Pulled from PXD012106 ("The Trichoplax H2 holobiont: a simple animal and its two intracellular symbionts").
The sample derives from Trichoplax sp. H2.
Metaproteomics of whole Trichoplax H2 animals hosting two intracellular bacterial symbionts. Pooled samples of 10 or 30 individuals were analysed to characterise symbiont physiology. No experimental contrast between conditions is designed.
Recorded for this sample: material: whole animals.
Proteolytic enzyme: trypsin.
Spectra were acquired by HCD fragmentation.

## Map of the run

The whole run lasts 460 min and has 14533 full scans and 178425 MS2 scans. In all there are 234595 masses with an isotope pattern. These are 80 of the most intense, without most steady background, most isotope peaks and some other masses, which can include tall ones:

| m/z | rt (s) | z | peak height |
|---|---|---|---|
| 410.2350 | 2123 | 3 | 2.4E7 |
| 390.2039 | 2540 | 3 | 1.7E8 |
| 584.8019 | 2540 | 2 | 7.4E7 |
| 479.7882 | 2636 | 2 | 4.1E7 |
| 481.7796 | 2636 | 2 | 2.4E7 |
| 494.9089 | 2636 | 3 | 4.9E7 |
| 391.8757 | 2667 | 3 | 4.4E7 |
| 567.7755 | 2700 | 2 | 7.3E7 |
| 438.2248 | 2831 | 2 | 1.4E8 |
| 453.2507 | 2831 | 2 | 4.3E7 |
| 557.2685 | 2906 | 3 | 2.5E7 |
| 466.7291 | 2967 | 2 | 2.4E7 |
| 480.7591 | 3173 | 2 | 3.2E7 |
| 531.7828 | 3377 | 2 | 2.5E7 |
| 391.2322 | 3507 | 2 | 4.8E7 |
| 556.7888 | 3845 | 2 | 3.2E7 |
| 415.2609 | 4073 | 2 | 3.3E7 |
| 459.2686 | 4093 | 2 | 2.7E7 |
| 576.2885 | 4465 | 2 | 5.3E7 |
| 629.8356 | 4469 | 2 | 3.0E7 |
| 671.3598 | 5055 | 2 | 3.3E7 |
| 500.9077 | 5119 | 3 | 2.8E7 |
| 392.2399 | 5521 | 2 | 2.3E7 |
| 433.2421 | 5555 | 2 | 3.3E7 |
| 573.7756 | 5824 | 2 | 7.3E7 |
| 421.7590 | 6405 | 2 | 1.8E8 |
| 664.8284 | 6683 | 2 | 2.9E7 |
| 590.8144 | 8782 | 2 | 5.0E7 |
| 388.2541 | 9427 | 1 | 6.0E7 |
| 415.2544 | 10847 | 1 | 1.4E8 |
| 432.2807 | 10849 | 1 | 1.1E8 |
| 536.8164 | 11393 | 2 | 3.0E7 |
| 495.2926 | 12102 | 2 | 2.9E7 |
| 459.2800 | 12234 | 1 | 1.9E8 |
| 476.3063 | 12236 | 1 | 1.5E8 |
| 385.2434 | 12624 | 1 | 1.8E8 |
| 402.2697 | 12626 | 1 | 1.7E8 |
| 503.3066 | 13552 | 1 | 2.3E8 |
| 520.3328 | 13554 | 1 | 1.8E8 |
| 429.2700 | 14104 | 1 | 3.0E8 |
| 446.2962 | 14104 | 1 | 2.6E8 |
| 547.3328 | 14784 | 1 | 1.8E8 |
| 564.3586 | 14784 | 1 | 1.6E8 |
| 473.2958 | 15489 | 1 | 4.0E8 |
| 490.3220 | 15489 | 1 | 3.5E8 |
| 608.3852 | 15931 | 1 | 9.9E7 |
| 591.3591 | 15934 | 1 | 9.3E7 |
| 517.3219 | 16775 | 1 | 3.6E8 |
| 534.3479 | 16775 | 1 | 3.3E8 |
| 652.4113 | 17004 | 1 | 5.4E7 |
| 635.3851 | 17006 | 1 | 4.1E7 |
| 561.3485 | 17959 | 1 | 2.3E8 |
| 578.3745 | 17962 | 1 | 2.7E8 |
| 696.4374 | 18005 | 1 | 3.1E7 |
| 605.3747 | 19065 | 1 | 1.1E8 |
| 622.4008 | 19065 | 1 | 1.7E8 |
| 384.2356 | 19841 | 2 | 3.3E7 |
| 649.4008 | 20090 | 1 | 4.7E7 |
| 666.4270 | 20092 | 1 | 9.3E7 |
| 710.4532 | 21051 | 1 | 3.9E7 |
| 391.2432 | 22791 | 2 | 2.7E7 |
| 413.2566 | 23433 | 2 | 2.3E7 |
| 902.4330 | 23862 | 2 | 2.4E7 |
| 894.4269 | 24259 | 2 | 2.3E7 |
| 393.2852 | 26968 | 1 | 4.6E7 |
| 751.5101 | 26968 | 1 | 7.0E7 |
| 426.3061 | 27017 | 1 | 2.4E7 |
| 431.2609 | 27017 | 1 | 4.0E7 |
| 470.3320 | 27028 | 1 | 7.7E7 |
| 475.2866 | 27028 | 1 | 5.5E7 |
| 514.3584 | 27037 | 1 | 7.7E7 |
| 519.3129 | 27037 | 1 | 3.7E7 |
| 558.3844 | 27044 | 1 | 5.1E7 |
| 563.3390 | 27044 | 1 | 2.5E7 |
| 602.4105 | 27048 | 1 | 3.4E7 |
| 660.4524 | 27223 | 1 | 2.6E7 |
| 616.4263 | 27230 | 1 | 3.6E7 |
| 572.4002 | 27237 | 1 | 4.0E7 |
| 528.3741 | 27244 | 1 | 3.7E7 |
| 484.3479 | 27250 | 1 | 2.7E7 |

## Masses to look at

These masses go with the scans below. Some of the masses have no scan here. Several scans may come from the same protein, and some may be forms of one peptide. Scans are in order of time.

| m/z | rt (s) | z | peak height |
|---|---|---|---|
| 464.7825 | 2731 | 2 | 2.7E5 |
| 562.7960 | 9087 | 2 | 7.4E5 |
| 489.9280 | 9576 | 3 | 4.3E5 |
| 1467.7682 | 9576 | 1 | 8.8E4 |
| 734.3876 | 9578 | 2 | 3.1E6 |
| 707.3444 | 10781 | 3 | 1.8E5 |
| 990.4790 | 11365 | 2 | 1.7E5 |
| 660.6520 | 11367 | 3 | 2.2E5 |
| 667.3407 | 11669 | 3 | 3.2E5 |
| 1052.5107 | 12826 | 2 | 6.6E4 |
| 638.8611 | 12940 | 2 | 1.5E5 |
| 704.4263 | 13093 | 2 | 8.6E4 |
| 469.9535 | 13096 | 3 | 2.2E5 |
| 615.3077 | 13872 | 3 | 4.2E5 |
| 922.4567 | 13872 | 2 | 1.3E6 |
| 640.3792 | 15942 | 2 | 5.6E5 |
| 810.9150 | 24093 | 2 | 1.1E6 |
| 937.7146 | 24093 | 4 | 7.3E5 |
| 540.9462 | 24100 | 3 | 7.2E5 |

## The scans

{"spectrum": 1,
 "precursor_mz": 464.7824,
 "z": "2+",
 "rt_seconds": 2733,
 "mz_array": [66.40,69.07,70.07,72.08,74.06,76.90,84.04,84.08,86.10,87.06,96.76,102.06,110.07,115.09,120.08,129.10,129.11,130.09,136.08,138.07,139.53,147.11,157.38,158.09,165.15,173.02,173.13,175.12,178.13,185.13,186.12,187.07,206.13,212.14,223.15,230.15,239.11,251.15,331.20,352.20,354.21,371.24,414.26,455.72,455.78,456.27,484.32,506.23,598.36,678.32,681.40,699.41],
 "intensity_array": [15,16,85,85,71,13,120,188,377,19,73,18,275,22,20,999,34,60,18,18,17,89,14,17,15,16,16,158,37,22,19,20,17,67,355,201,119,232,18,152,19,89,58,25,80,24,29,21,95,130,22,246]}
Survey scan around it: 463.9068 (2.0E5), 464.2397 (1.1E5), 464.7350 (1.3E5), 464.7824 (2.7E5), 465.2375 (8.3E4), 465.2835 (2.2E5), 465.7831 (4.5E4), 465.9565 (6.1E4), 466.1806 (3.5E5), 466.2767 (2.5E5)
Top hit: TKTNLPVR [secure, 99%]
From: Aminopeptidase (TRIADDRAFT_35766, B3RU54, Trichoplax adhaerens)
Labelled peaks:
mz,ion
86.10,Imm-L/I
699.41,y6
230.15,b2
84.08,Imm-K-NH3
175.12,y1
598.36,y5
371.24,y3
72.08,Imm-V
70.07,Imm-P
455.78,parent-H2O++
74.06,a1
212.14,b2-H2O
414.26,y7++
129.11,Imm-R
484.32,y4
456.27,parent-NH3++
681.40,y6-H2O
87.06,Imm-N
354.21,y3-NH3
331.20,b3
158.09,y1-NH3

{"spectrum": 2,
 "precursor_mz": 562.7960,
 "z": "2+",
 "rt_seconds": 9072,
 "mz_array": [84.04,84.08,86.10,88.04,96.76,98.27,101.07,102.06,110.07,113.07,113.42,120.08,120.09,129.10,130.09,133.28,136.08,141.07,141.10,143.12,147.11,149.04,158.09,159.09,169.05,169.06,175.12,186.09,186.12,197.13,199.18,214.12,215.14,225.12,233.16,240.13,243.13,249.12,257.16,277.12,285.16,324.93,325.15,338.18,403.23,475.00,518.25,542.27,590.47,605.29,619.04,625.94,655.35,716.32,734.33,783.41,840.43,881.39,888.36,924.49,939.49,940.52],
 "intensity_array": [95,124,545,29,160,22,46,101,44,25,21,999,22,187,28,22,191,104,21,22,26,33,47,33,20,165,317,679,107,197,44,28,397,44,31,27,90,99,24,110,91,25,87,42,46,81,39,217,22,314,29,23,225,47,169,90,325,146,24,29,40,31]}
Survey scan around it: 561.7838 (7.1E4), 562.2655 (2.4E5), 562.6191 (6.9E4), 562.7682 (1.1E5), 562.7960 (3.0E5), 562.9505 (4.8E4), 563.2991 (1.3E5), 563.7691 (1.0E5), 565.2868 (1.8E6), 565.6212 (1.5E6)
Top hit: ANVGQLGFYR [secure, 99%]
From: Aminopeptidase (TRIADDRAFT_35766, B3RU54, Trichoplax adhaerens)
Labelled peaks:
mz,ion
120.08,Imm-F
186.09,b2
86.10,Imm-L/I
840.43,y7
175.12,y1
655.35,y5
542.27,y4
136.08,Imm-Y
169.06,b2-NH3
186.12,int. NV-CO
84.04,Imm-Q-NH3
285.16,b3
783.41,y6
325.15,b4-NH3
158.09,a2
101.07,Imm-Q
338.18,y2
939.49,y8
214.12,int. NV
257.16,a3
Looks chimeric with: ELFESDIDR/2 at m/z 562.27, with b2 243.13, y3 403.23, y4 518.25, y5 605.29, y6 734.33, y7 881.39

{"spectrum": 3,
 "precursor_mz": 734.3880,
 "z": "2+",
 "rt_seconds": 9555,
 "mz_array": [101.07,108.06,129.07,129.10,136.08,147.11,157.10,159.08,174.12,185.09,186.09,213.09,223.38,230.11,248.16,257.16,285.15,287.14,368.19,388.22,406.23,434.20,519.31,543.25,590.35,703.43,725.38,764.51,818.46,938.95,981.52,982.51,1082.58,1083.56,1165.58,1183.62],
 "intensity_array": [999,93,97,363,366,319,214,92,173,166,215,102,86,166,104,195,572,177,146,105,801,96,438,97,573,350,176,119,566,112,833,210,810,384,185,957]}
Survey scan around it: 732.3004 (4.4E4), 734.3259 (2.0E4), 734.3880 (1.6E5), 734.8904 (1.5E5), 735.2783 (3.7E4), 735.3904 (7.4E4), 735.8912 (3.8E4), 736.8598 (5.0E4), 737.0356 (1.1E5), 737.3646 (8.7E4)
Top hit: VGQTTYDIALGTTK [secure, 99%]
From: Aminopeptidase (TRIADDRAFT_35766, B3RU54, Trichoplax adhaerens)
Labelled peaks:
mz,ion
101.07,Imm-Q
1183.62,y11
981.52,y9
1082.58,y10
406.23,y4
590.35,y6
285.15,b3
818.46,y8
519.31,y5
136.08,Imm-Y
129.10,a2
703.43,y7
147.11,y1
186.09,int. GQ
157.10,b2
257.16,a3
287.14,int. GQT
725.38,parent-H2O++
230.11,int. QT
368.19,b4-H2O
388.22,y4-H2O
248.16,y2

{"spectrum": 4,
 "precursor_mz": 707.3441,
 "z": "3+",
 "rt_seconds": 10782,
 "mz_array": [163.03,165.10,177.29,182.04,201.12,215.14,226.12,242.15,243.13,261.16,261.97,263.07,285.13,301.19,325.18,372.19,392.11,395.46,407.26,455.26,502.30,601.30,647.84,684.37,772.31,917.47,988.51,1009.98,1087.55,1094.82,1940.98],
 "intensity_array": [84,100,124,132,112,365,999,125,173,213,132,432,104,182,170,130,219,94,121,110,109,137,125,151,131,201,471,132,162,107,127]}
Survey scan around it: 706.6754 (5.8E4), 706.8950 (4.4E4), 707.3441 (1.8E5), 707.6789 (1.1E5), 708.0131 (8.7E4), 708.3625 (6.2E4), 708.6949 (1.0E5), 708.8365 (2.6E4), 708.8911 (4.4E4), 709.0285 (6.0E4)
Top hit: DM(+15.99)EITTTPQVATDQALQNK [probable, 90%]
From: Aminopeptidase (TRIADDRAFT_35766, B3RU54, Trichoplax adhaerens)
Labelled peaks:
mz,ion
988.51,y9
263.07,b2
392.11,b3
261.16,y2
917.47,y8
325.18,int. PQV
684.37,y6-NH3
372.19,y3-NH3
1940.98,y18-CH4SO
647.84,y12-H2O++
502.30,y4

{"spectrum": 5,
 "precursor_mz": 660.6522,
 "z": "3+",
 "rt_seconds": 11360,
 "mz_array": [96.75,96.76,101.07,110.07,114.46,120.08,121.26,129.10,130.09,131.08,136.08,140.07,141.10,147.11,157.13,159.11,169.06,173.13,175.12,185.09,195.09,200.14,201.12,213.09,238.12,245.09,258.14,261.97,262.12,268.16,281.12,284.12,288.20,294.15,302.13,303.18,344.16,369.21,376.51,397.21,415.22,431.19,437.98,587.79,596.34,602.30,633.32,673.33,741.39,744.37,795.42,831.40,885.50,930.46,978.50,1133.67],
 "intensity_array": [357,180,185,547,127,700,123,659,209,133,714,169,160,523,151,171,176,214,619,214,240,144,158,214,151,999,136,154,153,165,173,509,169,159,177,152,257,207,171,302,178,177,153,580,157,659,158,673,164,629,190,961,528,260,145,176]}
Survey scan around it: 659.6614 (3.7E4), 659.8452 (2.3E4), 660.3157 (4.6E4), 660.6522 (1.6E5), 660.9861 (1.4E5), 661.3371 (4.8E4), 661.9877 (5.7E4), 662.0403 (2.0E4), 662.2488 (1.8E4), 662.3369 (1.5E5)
Top hit: ETALLYDPM(+15.99)VSAAGNQQR [secure, 99%]
From: Aminopeptidase (TRIADDRAFT_35766, B3RU54, Trichoplax adhaerens)
Labelled peaks:
mz,ion
831.40,y8
136.08,Imm-Y
673.33,y6
602.30,y5
744.37,y7
175.12,y1
587.79,y11++
284.12,b3-H2O
397.21,b4-H2O
930.46,y9
344.16,int. PM(+15.99)V
213.09,b2-H2O
101.07,Imm-Q
415.22,b4
302.13,b3
431.19,int. PM(+15.99)VS
303.18,y2
258.14,int. VSA

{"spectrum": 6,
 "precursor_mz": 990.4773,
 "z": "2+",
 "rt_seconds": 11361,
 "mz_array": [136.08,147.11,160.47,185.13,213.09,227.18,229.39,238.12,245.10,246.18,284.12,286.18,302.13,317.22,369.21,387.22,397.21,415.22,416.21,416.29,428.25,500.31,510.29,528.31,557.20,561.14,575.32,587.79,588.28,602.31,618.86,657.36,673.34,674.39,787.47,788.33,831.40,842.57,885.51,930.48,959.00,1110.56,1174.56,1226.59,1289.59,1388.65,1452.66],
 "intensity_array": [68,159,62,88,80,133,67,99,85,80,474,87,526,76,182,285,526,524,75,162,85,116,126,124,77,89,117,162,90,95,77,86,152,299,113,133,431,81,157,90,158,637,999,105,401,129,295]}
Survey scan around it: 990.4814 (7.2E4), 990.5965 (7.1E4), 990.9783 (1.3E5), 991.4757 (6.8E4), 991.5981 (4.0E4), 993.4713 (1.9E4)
Same neutral mass as scan 5, at another charge and at about the same time. Recurring here: scan 5's b3, b4, y5, y6, y8, y9 and y11++.
Top hit: ETALLYDPM(+15.99)VSAAGNQQR [secure, 99%]
From: Aminopeptidase (TRIADDRAFT_35766, B3RU54, Trichoplax adhaerens)
Labelled peaks:
mz,ion
1174.56,y11
1110.56,y11-CH4SO
302.13,b3
397.21,b4-H2O
415.22,b4
284.12,b3-H2O
831.40,y8
1289.59,y12
1452.66,y13
387.22,a4
587.79,y11++
673.34,y6
227.18,int. LL
1388.65,y13-CH4SO
510.29,b5-H2O
528.31,b5
500.31,a5
602.31,y5
930.48,y9
185.13,int. AL
286.18,int. TAL
245.10,int. PM(+15.99)
213.09,b2-H2O
136.08,Imm-Y

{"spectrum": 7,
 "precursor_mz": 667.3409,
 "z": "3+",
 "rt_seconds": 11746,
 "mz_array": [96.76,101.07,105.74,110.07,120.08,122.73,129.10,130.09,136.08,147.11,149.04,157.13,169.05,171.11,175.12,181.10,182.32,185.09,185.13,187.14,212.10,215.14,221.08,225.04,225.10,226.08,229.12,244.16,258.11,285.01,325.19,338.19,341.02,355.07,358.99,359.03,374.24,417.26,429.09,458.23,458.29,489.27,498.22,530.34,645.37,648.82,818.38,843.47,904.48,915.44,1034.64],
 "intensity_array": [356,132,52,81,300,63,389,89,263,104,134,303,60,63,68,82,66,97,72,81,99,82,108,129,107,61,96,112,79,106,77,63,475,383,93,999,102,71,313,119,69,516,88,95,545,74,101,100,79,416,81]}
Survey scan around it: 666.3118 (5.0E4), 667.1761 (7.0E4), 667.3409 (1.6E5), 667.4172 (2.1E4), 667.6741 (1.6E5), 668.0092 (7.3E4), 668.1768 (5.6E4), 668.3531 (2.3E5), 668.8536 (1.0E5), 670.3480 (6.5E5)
Top hit: RFLLDPTQNPDVDPASSK [probable, 90%]
From: Aminopeptidase (TRIADDRAFT_35766, B3RU54, Trichoplax adhaerens)
Labelled peaks:
mz,ion
645.37,b5
489.27,y5
915.44,y9
129.10,y1-H2O
120.08,Imm-F
101.07,Imm-Q
458.23,y9++
147.11,y1
374.24,int. FLL
818.38,y8
843.47,b7
530.34,b4
130.09,y1-NH3
417.26,b3

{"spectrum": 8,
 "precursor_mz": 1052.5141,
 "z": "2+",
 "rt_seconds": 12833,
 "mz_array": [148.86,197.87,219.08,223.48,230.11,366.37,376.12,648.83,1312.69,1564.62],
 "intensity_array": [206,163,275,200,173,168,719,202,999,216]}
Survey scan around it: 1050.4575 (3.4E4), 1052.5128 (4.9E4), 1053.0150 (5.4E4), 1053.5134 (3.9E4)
Top hit: DMEITTTPQVATDQALQNK [uncertain, 60%]
From: Aminopeptidase (TRIADDRAFT_35766, B3RU54, Trichoplax adhaerens), if the peptide is right
Labelled peaks:
mz,ion
1312.69,y12
376.12,b3
219.08,a2

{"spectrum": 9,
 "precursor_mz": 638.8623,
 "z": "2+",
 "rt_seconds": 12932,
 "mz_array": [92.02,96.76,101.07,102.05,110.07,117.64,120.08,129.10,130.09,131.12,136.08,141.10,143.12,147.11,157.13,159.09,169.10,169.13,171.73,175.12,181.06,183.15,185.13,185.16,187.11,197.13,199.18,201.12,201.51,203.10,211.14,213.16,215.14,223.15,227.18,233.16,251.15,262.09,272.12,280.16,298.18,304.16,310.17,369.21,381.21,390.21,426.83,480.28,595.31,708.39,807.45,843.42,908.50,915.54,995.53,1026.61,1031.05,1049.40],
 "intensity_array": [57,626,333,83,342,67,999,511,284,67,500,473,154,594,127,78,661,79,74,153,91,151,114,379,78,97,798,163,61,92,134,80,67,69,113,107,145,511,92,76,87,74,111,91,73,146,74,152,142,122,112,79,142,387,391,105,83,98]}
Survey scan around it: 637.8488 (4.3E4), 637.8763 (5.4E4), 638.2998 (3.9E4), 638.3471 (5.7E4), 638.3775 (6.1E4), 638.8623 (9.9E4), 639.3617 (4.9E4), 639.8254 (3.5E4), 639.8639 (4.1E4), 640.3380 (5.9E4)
Top hit: APLSTVLN(+0.98)GLYK [secure, 99%]
From: Aminopeptidase (TRIADDRAFT_35766, B3RU54, Trichoplax adhaerens)
Labelled peaks:
mz,ion
169.10,b2
147.11,y1
129.10,y1-H2O
136.08,Imm-Y
141.10,a2
995.53,y9
130.09,y1-NH3
480.28,y4
595.31,y5
908.50,y8
708.39,y6
807.45,y7
310.17,y2
369.21,b4
298.18,int. PLS
280.16,int. PLS-H2O

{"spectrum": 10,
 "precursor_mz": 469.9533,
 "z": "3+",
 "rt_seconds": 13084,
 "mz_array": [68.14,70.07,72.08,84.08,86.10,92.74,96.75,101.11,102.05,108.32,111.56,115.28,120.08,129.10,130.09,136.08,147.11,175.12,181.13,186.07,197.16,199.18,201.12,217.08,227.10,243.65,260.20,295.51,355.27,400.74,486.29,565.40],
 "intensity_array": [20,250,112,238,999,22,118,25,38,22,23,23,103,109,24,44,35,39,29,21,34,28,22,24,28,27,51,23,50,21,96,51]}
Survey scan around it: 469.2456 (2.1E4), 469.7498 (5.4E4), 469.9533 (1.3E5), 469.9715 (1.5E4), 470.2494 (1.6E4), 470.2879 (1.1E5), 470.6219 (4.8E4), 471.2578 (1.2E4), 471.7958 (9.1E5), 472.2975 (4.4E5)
Top hit: KIIPLLDEPELK [probable, 90%]
From: Aminopeptidase (TRIADDRAFT_35766, B3RU54, Trichoplax adhaerens)
Labelled peaks:
mz,ion
86.10,Imm-L/I
70.07,Imm-P
84.08,Imm-K-NH3
129.10,y1-H2O
486.29,y4
565.40,b5
260.20,y2
355.27,b3
102.05,Imm-E
147.11,y1
227.10,int. EP
243.65,y4++
101.11,a1
130.09,y1-NH3

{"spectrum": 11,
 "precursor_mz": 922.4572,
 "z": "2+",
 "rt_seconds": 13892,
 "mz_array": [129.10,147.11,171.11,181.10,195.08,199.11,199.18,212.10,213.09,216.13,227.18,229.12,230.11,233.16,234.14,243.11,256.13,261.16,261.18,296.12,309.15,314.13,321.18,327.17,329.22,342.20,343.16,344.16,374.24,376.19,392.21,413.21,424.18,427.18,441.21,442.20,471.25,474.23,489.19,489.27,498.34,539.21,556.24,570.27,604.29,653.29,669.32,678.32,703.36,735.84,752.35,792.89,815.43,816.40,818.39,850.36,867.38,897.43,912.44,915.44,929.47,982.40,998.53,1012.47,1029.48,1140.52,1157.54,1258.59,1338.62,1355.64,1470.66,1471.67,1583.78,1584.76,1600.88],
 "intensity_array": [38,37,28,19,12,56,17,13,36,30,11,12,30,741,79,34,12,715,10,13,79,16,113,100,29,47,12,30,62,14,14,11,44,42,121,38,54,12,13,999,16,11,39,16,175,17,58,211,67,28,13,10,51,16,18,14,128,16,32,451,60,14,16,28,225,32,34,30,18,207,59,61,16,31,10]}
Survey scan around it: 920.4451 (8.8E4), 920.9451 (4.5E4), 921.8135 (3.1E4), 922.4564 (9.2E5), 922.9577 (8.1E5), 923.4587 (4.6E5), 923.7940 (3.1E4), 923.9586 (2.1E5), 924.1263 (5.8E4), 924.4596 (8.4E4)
Compared with scan 7, the neutral mass is about 156.10 Da lighter. Recurring here: scan 7's y1, y8 and y9. Moved by the same mass: that scan's b3 to 261.16 (b2 here), b4 to 374.24 (b3 here), b5 to 489.27 (b4 here).
Top hit: FLLDPTQNPDVDPASSK [secure, 99%]
From: Aminopeptidase (TRIADDRAFT_35766, B3RU54, Trichoplax adhaerens)
Labelled peaks:
mz,ion
489.27,b4
233.16,a2
261.16,b2
915.44,y9
1029.48,y10
678.32,y13++
1355.64,b12
604.29,y6
441.21,int. PTQN
321.18,y3
327.17,int. PTQ
309.15,int. PTQ-H2O
234.14,y2
703.36,y7
374.24,b3
1471.67,y14 isotope
929.47,b8
1470.66,y14
669.32,y13-H2O++
199.11,int. PT
471.25,b4-H2O
815.43,b7
342.20,int. LLD
427.18,int. PDVD
129.10,y1-H2O
147.11,y1
213.09,int. DP
243.11,int. QN
1157.54,y11
912.44,b8-NH3
1140.52,y11-NH3
1258.59,y12
216.13,y2-H2O
230.11,int. TQ
344.16,int. TQN
735.84,y14++
171.11,int. PT-CO
181.10,int. PT-H2O
818.39,y8
1338.62,b12-NH3
653.29,int. PTQNPD
199.18,int. LL-CO
897.43,y9-H2O
314.13,int. DPT
570.27,y11-H2O++
392.21,y4
212.10,int. NP
296.12,int. DPT-H2O
229.12,int. LD
256.13,int. PAS
343.16,int. PASS
227.18,int. LL

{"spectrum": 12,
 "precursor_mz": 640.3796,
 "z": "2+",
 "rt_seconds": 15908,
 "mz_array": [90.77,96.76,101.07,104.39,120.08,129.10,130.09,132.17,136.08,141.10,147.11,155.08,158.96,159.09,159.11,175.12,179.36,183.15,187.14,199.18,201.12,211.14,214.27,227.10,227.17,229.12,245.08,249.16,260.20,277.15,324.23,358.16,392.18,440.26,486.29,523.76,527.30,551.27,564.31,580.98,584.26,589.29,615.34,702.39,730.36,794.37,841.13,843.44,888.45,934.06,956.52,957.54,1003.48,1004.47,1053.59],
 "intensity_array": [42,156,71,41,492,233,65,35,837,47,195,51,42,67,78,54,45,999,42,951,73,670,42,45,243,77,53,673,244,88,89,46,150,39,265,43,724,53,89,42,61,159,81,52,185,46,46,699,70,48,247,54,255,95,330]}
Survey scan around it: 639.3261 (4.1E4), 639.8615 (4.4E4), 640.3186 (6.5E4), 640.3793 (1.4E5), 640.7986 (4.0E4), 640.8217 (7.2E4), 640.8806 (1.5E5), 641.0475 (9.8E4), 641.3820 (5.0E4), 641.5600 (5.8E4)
Against scan 10, the neutral mass is about 128.09 Da lighter. Recurring here: scan 10's y1, y2 and y4. Shifted by that mass: scan 10's b3 to 227.17 (b2 here).
Top hit: IIPLLDEPELK [secure, 99%]
From: Aminopeptidase (TRIADDRAFT_35766, B3RU54, Trichoplax adhaerens)
Labelled peaks:
mz,ion
183.15,int. IP-CO
199.18,a2
527.30,y9++
843.44,y7
211.14,int. IP
1053.59,y9
486.29,y4
956.52,y8
260.20,y2
227.17,b2
129.10,y1-H2O
147.11,y1
730.36,y6
324.23,b3
615.34,y5
229.12,int. LD
201.12,int. LD-CO
130.09,y1-NH3
245.08,int. DE
358.16,int. LDE
227.10,int. EP
Looks chimeric with: YIDWIGREDL/2 at m/z 640.32, with b2 277.15, b3 392.18, y5 589.29, y7 888.45, y8 1003.48

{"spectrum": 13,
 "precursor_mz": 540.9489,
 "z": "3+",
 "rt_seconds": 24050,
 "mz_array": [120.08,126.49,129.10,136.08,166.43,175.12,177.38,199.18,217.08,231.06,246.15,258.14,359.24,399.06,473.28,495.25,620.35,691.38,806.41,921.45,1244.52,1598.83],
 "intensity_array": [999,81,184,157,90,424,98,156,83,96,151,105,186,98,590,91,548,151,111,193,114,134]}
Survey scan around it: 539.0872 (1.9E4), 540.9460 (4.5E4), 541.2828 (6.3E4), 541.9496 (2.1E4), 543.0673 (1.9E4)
Top hit: TDISGLIDDAFNLAR [probable, 90%]
From: Aminopeptidase (TRIADDRAFT_35766, B3RU54, Trichoplax adhaerens)
Labelled peaks:
mz,ion
120.08,Imm-F
473.28,y4
620.35,y5
175.12,y1
359.24,y3
691.38,y6
246.15,y2
806.41,y7
258.14,int. ISG
231.06,int. DD
217.08,b2

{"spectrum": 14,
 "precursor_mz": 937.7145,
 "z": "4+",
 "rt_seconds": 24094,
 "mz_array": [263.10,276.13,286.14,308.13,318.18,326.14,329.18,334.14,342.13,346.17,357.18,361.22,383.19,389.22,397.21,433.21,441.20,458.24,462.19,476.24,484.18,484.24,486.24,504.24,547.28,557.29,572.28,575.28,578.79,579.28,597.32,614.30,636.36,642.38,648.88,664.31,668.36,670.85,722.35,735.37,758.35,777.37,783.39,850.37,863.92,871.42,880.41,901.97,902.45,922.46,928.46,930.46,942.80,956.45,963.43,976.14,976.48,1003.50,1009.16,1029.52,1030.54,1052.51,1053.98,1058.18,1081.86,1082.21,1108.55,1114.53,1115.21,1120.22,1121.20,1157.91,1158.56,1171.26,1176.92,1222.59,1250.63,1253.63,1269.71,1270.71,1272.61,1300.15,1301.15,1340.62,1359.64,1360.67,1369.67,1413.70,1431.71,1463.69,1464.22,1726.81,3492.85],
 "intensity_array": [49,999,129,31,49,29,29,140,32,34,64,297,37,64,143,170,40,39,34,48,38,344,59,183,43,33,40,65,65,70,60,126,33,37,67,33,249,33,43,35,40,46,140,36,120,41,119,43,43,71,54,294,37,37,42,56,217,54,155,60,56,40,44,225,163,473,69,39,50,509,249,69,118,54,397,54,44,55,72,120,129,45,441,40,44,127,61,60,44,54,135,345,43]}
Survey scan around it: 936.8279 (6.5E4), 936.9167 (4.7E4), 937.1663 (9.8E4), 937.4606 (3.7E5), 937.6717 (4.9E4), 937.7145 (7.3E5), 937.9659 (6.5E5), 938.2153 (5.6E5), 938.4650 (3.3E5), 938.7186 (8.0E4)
Top hit: AFGLDAFVTSHPVQVTVNHPDEINEVFDAISYSK picked at isotope +1 [secure, 99%]
From: Aminopeptidase (TRIADDRAFT_35766, B3RU54, Trichoplax adhaerens)
Labelled peaks:
mz,ion
276.13,b3
1120.22,y30+++
1301.15,y23++
1176.92,y32+++
1726.81,y15
484.24,y4
361.22,a4
930.46,y8
668.36,y6
1058.18,y28+++
976.48,y26+++ isotope
504.24,b5
433.21,int. FGLD
1081.86,y29+++
1009.16,y27+++
397.21,y3
334.14,int. DAF
783.39,y7
1272.61,y11
286.14,int. GLD
1360.67,y24-H2O++
863.92,y15++
1158.56,y10
922.46,b9
1157.91,y31+++
1108.55,b21-NH3++
575.28,b6
389.22,b4
357.18,int. EIN
1369.67,y24++
1029.52,y9
597.32,y5
486.24,b5-H2O
976.14,y26+++
1463.69,y26++
263.10,int. FD
318.18,int. FGL
1359.64,b25++
722.35,b7
547.28,a6
383.19,y7-H2O++
342.13,int. PDE
308.13,int. TSH-H2O
329.18,int. QVT
326.14,int. TSH

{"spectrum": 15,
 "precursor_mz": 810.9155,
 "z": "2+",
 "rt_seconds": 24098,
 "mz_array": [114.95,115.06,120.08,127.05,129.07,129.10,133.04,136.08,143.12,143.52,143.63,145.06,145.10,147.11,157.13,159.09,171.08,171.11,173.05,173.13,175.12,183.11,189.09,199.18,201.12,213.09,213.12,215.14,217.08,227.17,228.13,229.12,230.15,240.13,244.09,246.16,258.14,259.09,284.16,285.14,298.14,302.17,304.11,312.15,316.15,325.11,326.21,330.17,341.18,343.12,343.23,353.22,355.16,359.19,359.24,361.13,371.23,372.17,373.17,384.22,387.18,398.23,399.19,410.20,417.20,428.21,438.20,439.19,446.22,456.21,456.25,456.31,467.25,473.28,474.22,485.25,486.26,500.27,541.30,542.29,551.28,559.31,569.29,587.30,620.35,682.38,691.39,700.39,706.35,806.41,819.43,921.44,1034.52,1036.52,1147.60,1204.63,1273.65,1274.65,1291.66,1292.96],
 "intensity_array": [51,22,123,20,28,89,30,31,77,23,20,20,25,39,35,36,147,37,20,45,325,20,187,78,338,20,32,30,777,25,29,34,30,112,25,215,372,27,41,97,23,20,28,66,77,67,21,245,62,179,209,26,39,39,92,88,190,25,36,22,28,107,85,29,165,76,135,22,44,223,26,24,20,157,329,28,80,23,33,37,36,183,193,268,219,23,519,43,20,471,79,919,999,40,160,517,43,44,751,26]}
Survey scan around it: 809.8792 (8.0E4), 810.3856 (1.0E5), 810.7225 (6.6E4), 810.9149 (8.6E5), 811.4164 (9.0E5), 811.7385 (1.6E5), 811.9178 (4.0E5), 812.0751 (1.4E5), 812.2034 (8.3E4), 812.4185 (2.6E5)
Same neutral mass as scan 13, in a different charge state. Shared peaks include scan 13's b2, y1, y2, y3, y4, y5, y6 and y7.
Top hit: TDISGLIDDAFNLAR [secure, 99%]
From: Aminopeptidase (TRIADDRAFT_35766, B3RU54, Trichoplax adhaerens)
Labelled peaks:
mz,ion
1034.52,y9
921.44,y8
217.08,b2
1291.66,y12
691.39,y6
1204.63,y11
806.41,y7
258.14,int. ISG
201.12,int. IS
474.22,b5
175.12,y1
587.30,b6
330.17,b3
456.21,b5-H2O
620.35,y5
246.16,y2
569.29,b6-H2O
371.23,int. ISGL
189.09,a2
559.31,a6
417.20,b4
1147.60,y10
473.28,y4
120.08,Imm-F
240.13,int. ISG-H2O
359.24,y3
399.19,b4-H2O
199.18,int. LI-CO
316.15,int. DIS
143.12,int. GL-CO
312.15,b3-H2O
173.13,int. IS-CO
1274.65,y12-H2O isotope
446.22,a5
700.39,b7
1273.65,y12-H2O
171.11,int. GL
373.17,int. DISG
229.12,int. DI
228.13,int. NL
456.25,y4-NH3
227.17,int. LI
682.38,b7-H2O
298.14,int. DIS-H2O
183.11,int. IS-H2O
145.06,int. SG
127.05,int. SG-H2O
302.17,a3

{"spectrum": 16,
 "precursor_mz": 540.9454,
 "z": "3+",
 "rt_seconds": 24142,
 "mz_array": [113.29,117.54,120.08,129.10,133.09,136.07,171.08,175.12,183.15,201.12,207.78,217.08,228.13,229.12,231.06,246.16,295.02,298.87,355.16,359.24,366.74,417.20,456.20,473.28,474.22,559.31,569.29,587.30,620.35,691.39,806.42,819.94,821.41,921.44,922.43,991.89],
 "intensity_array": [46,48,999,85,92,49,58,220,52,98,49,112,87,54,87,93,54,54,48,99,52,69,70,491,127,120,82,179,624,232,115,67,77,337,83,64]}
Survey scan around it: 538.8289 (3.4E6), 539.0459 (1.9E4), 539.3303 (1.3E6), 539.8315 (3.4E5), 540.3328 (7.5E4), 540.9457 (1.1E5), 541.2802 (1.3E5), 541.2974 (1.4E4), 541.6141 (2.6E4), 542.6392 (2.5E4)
The same neutral mass as scan 15, at another charge. Shared peaks include that scan's y1, y2, y3, y4, y5, y6, y7 and y8.
Top hit: TDISGLIDDAFNLAR [secure, 99%]
From: Aminopeptidase (TRIADDRAFT_35766, B3RU54, Trichoplax adhaerens)
Labelled peaks:
mz,ion
120.08,Imm-F
620.35,y5
473.28,y4
921.44,y8
691.39,y6
175.12,y1
587.30,b6
474.22,b5
559.31,a6
806.42,y7
217.08,b2
359.24,y3
201.12,int. IS
246.16,y2
231.06,int. DD
228.13,int. NL
569.29,b6-H2O
456.20,b5-H2O
417.20,b4
229.12,int. DI

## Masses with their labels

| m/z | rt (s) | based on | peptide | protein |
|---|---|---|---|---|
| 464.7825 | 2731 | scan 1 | TKTNLPVR | Aminopeptidase (B3RU54) |
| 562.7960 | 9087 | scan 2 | ANVGQLGFYR | Aminopeptidase (B3RU54) |
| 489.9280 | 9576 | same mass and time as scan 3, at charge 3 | VGQTTYDIALGTTK | Aminopeptidase (B3RU54) |
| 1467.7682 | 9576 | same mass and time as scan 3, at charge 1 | VGQTTYDIALGTTK | Aminopeptidase (B3RU54) |
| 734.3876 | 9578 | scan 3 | VGQTTYDIALGTTK | Aminopeptidase (B3RU54) |
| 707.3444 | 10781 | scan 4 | DM(+15.99)EITTTPQVATDQALQNK | Aminopeptidase (B3RU54) |
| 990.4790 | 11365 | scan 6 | ETALLYDPM(+15.99)VSAAGNQQR | Aminopeptidase (B3RU54) |
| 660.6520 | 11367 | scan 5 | ETALLYDPM(+15.99)VSAAGNQQR | Aminopeptidase (B3RU54) |
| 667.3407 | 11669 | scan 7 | RFLLDPTQNPDVDPASSK | Aminopeptidase (B3RU54) |
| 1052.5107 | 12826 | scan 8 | DMEITTTPQVATDQALQNK (uncertain) | Aminopeptidase (B3RU54), if the peptide is right |
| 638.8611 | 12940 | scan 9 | APLSTVLN(+0.98)GLYK | Aminopeptidase (B3RU54) |
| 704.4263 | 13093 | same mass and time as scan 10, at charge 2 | KIIPLLDEPELK | Aminopeptidase (B3RU54) |
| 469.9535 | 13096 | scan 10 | KIIPLLDEPELK | Aminopeptidase (B3RU54) |
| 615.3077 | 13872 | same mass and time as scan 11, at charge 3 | FLLDPTQNPDVDPASSK | Aminopeptidase (B3RU54) |
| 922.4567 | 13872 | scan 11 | FLLDPTQNPDVDPASSK | Aminopeptidase (B3RU54) |
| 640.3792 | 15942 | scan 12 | IIPLLDEPELK | Aminopeptidase (B3RU54) |
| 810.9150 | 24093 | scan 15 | TDISGLIDDAFNLAR | Aminopeptidase (B3RU54) |
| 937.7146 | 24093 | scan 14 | AFGLDAFVTSHPVQVTVNHPDEINEVFDAISYSK picked at isotope +1 | Aminopeptidase (B3RU54) |
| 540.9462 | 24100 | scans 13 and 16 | TDISGLIDDAFNLAR | Aminopeptidase (B3RU54) |

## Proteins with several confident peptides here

- Scans 1, 2, 3, 4, 5, 6, 7, 9, 10, 11, 12, 13, 14, 15 and 16: 12 peptides of Aminopeptidase (TRIADDRAFT_35766, B3RU54, Trichoplax adhaerens). These scans cover residues 79-97, 133-144, 169-180, 242-249, 319-336, 398-431, 515-532, 579-588 and 613-641 of its 916 residues. Scan 8 may belong here too.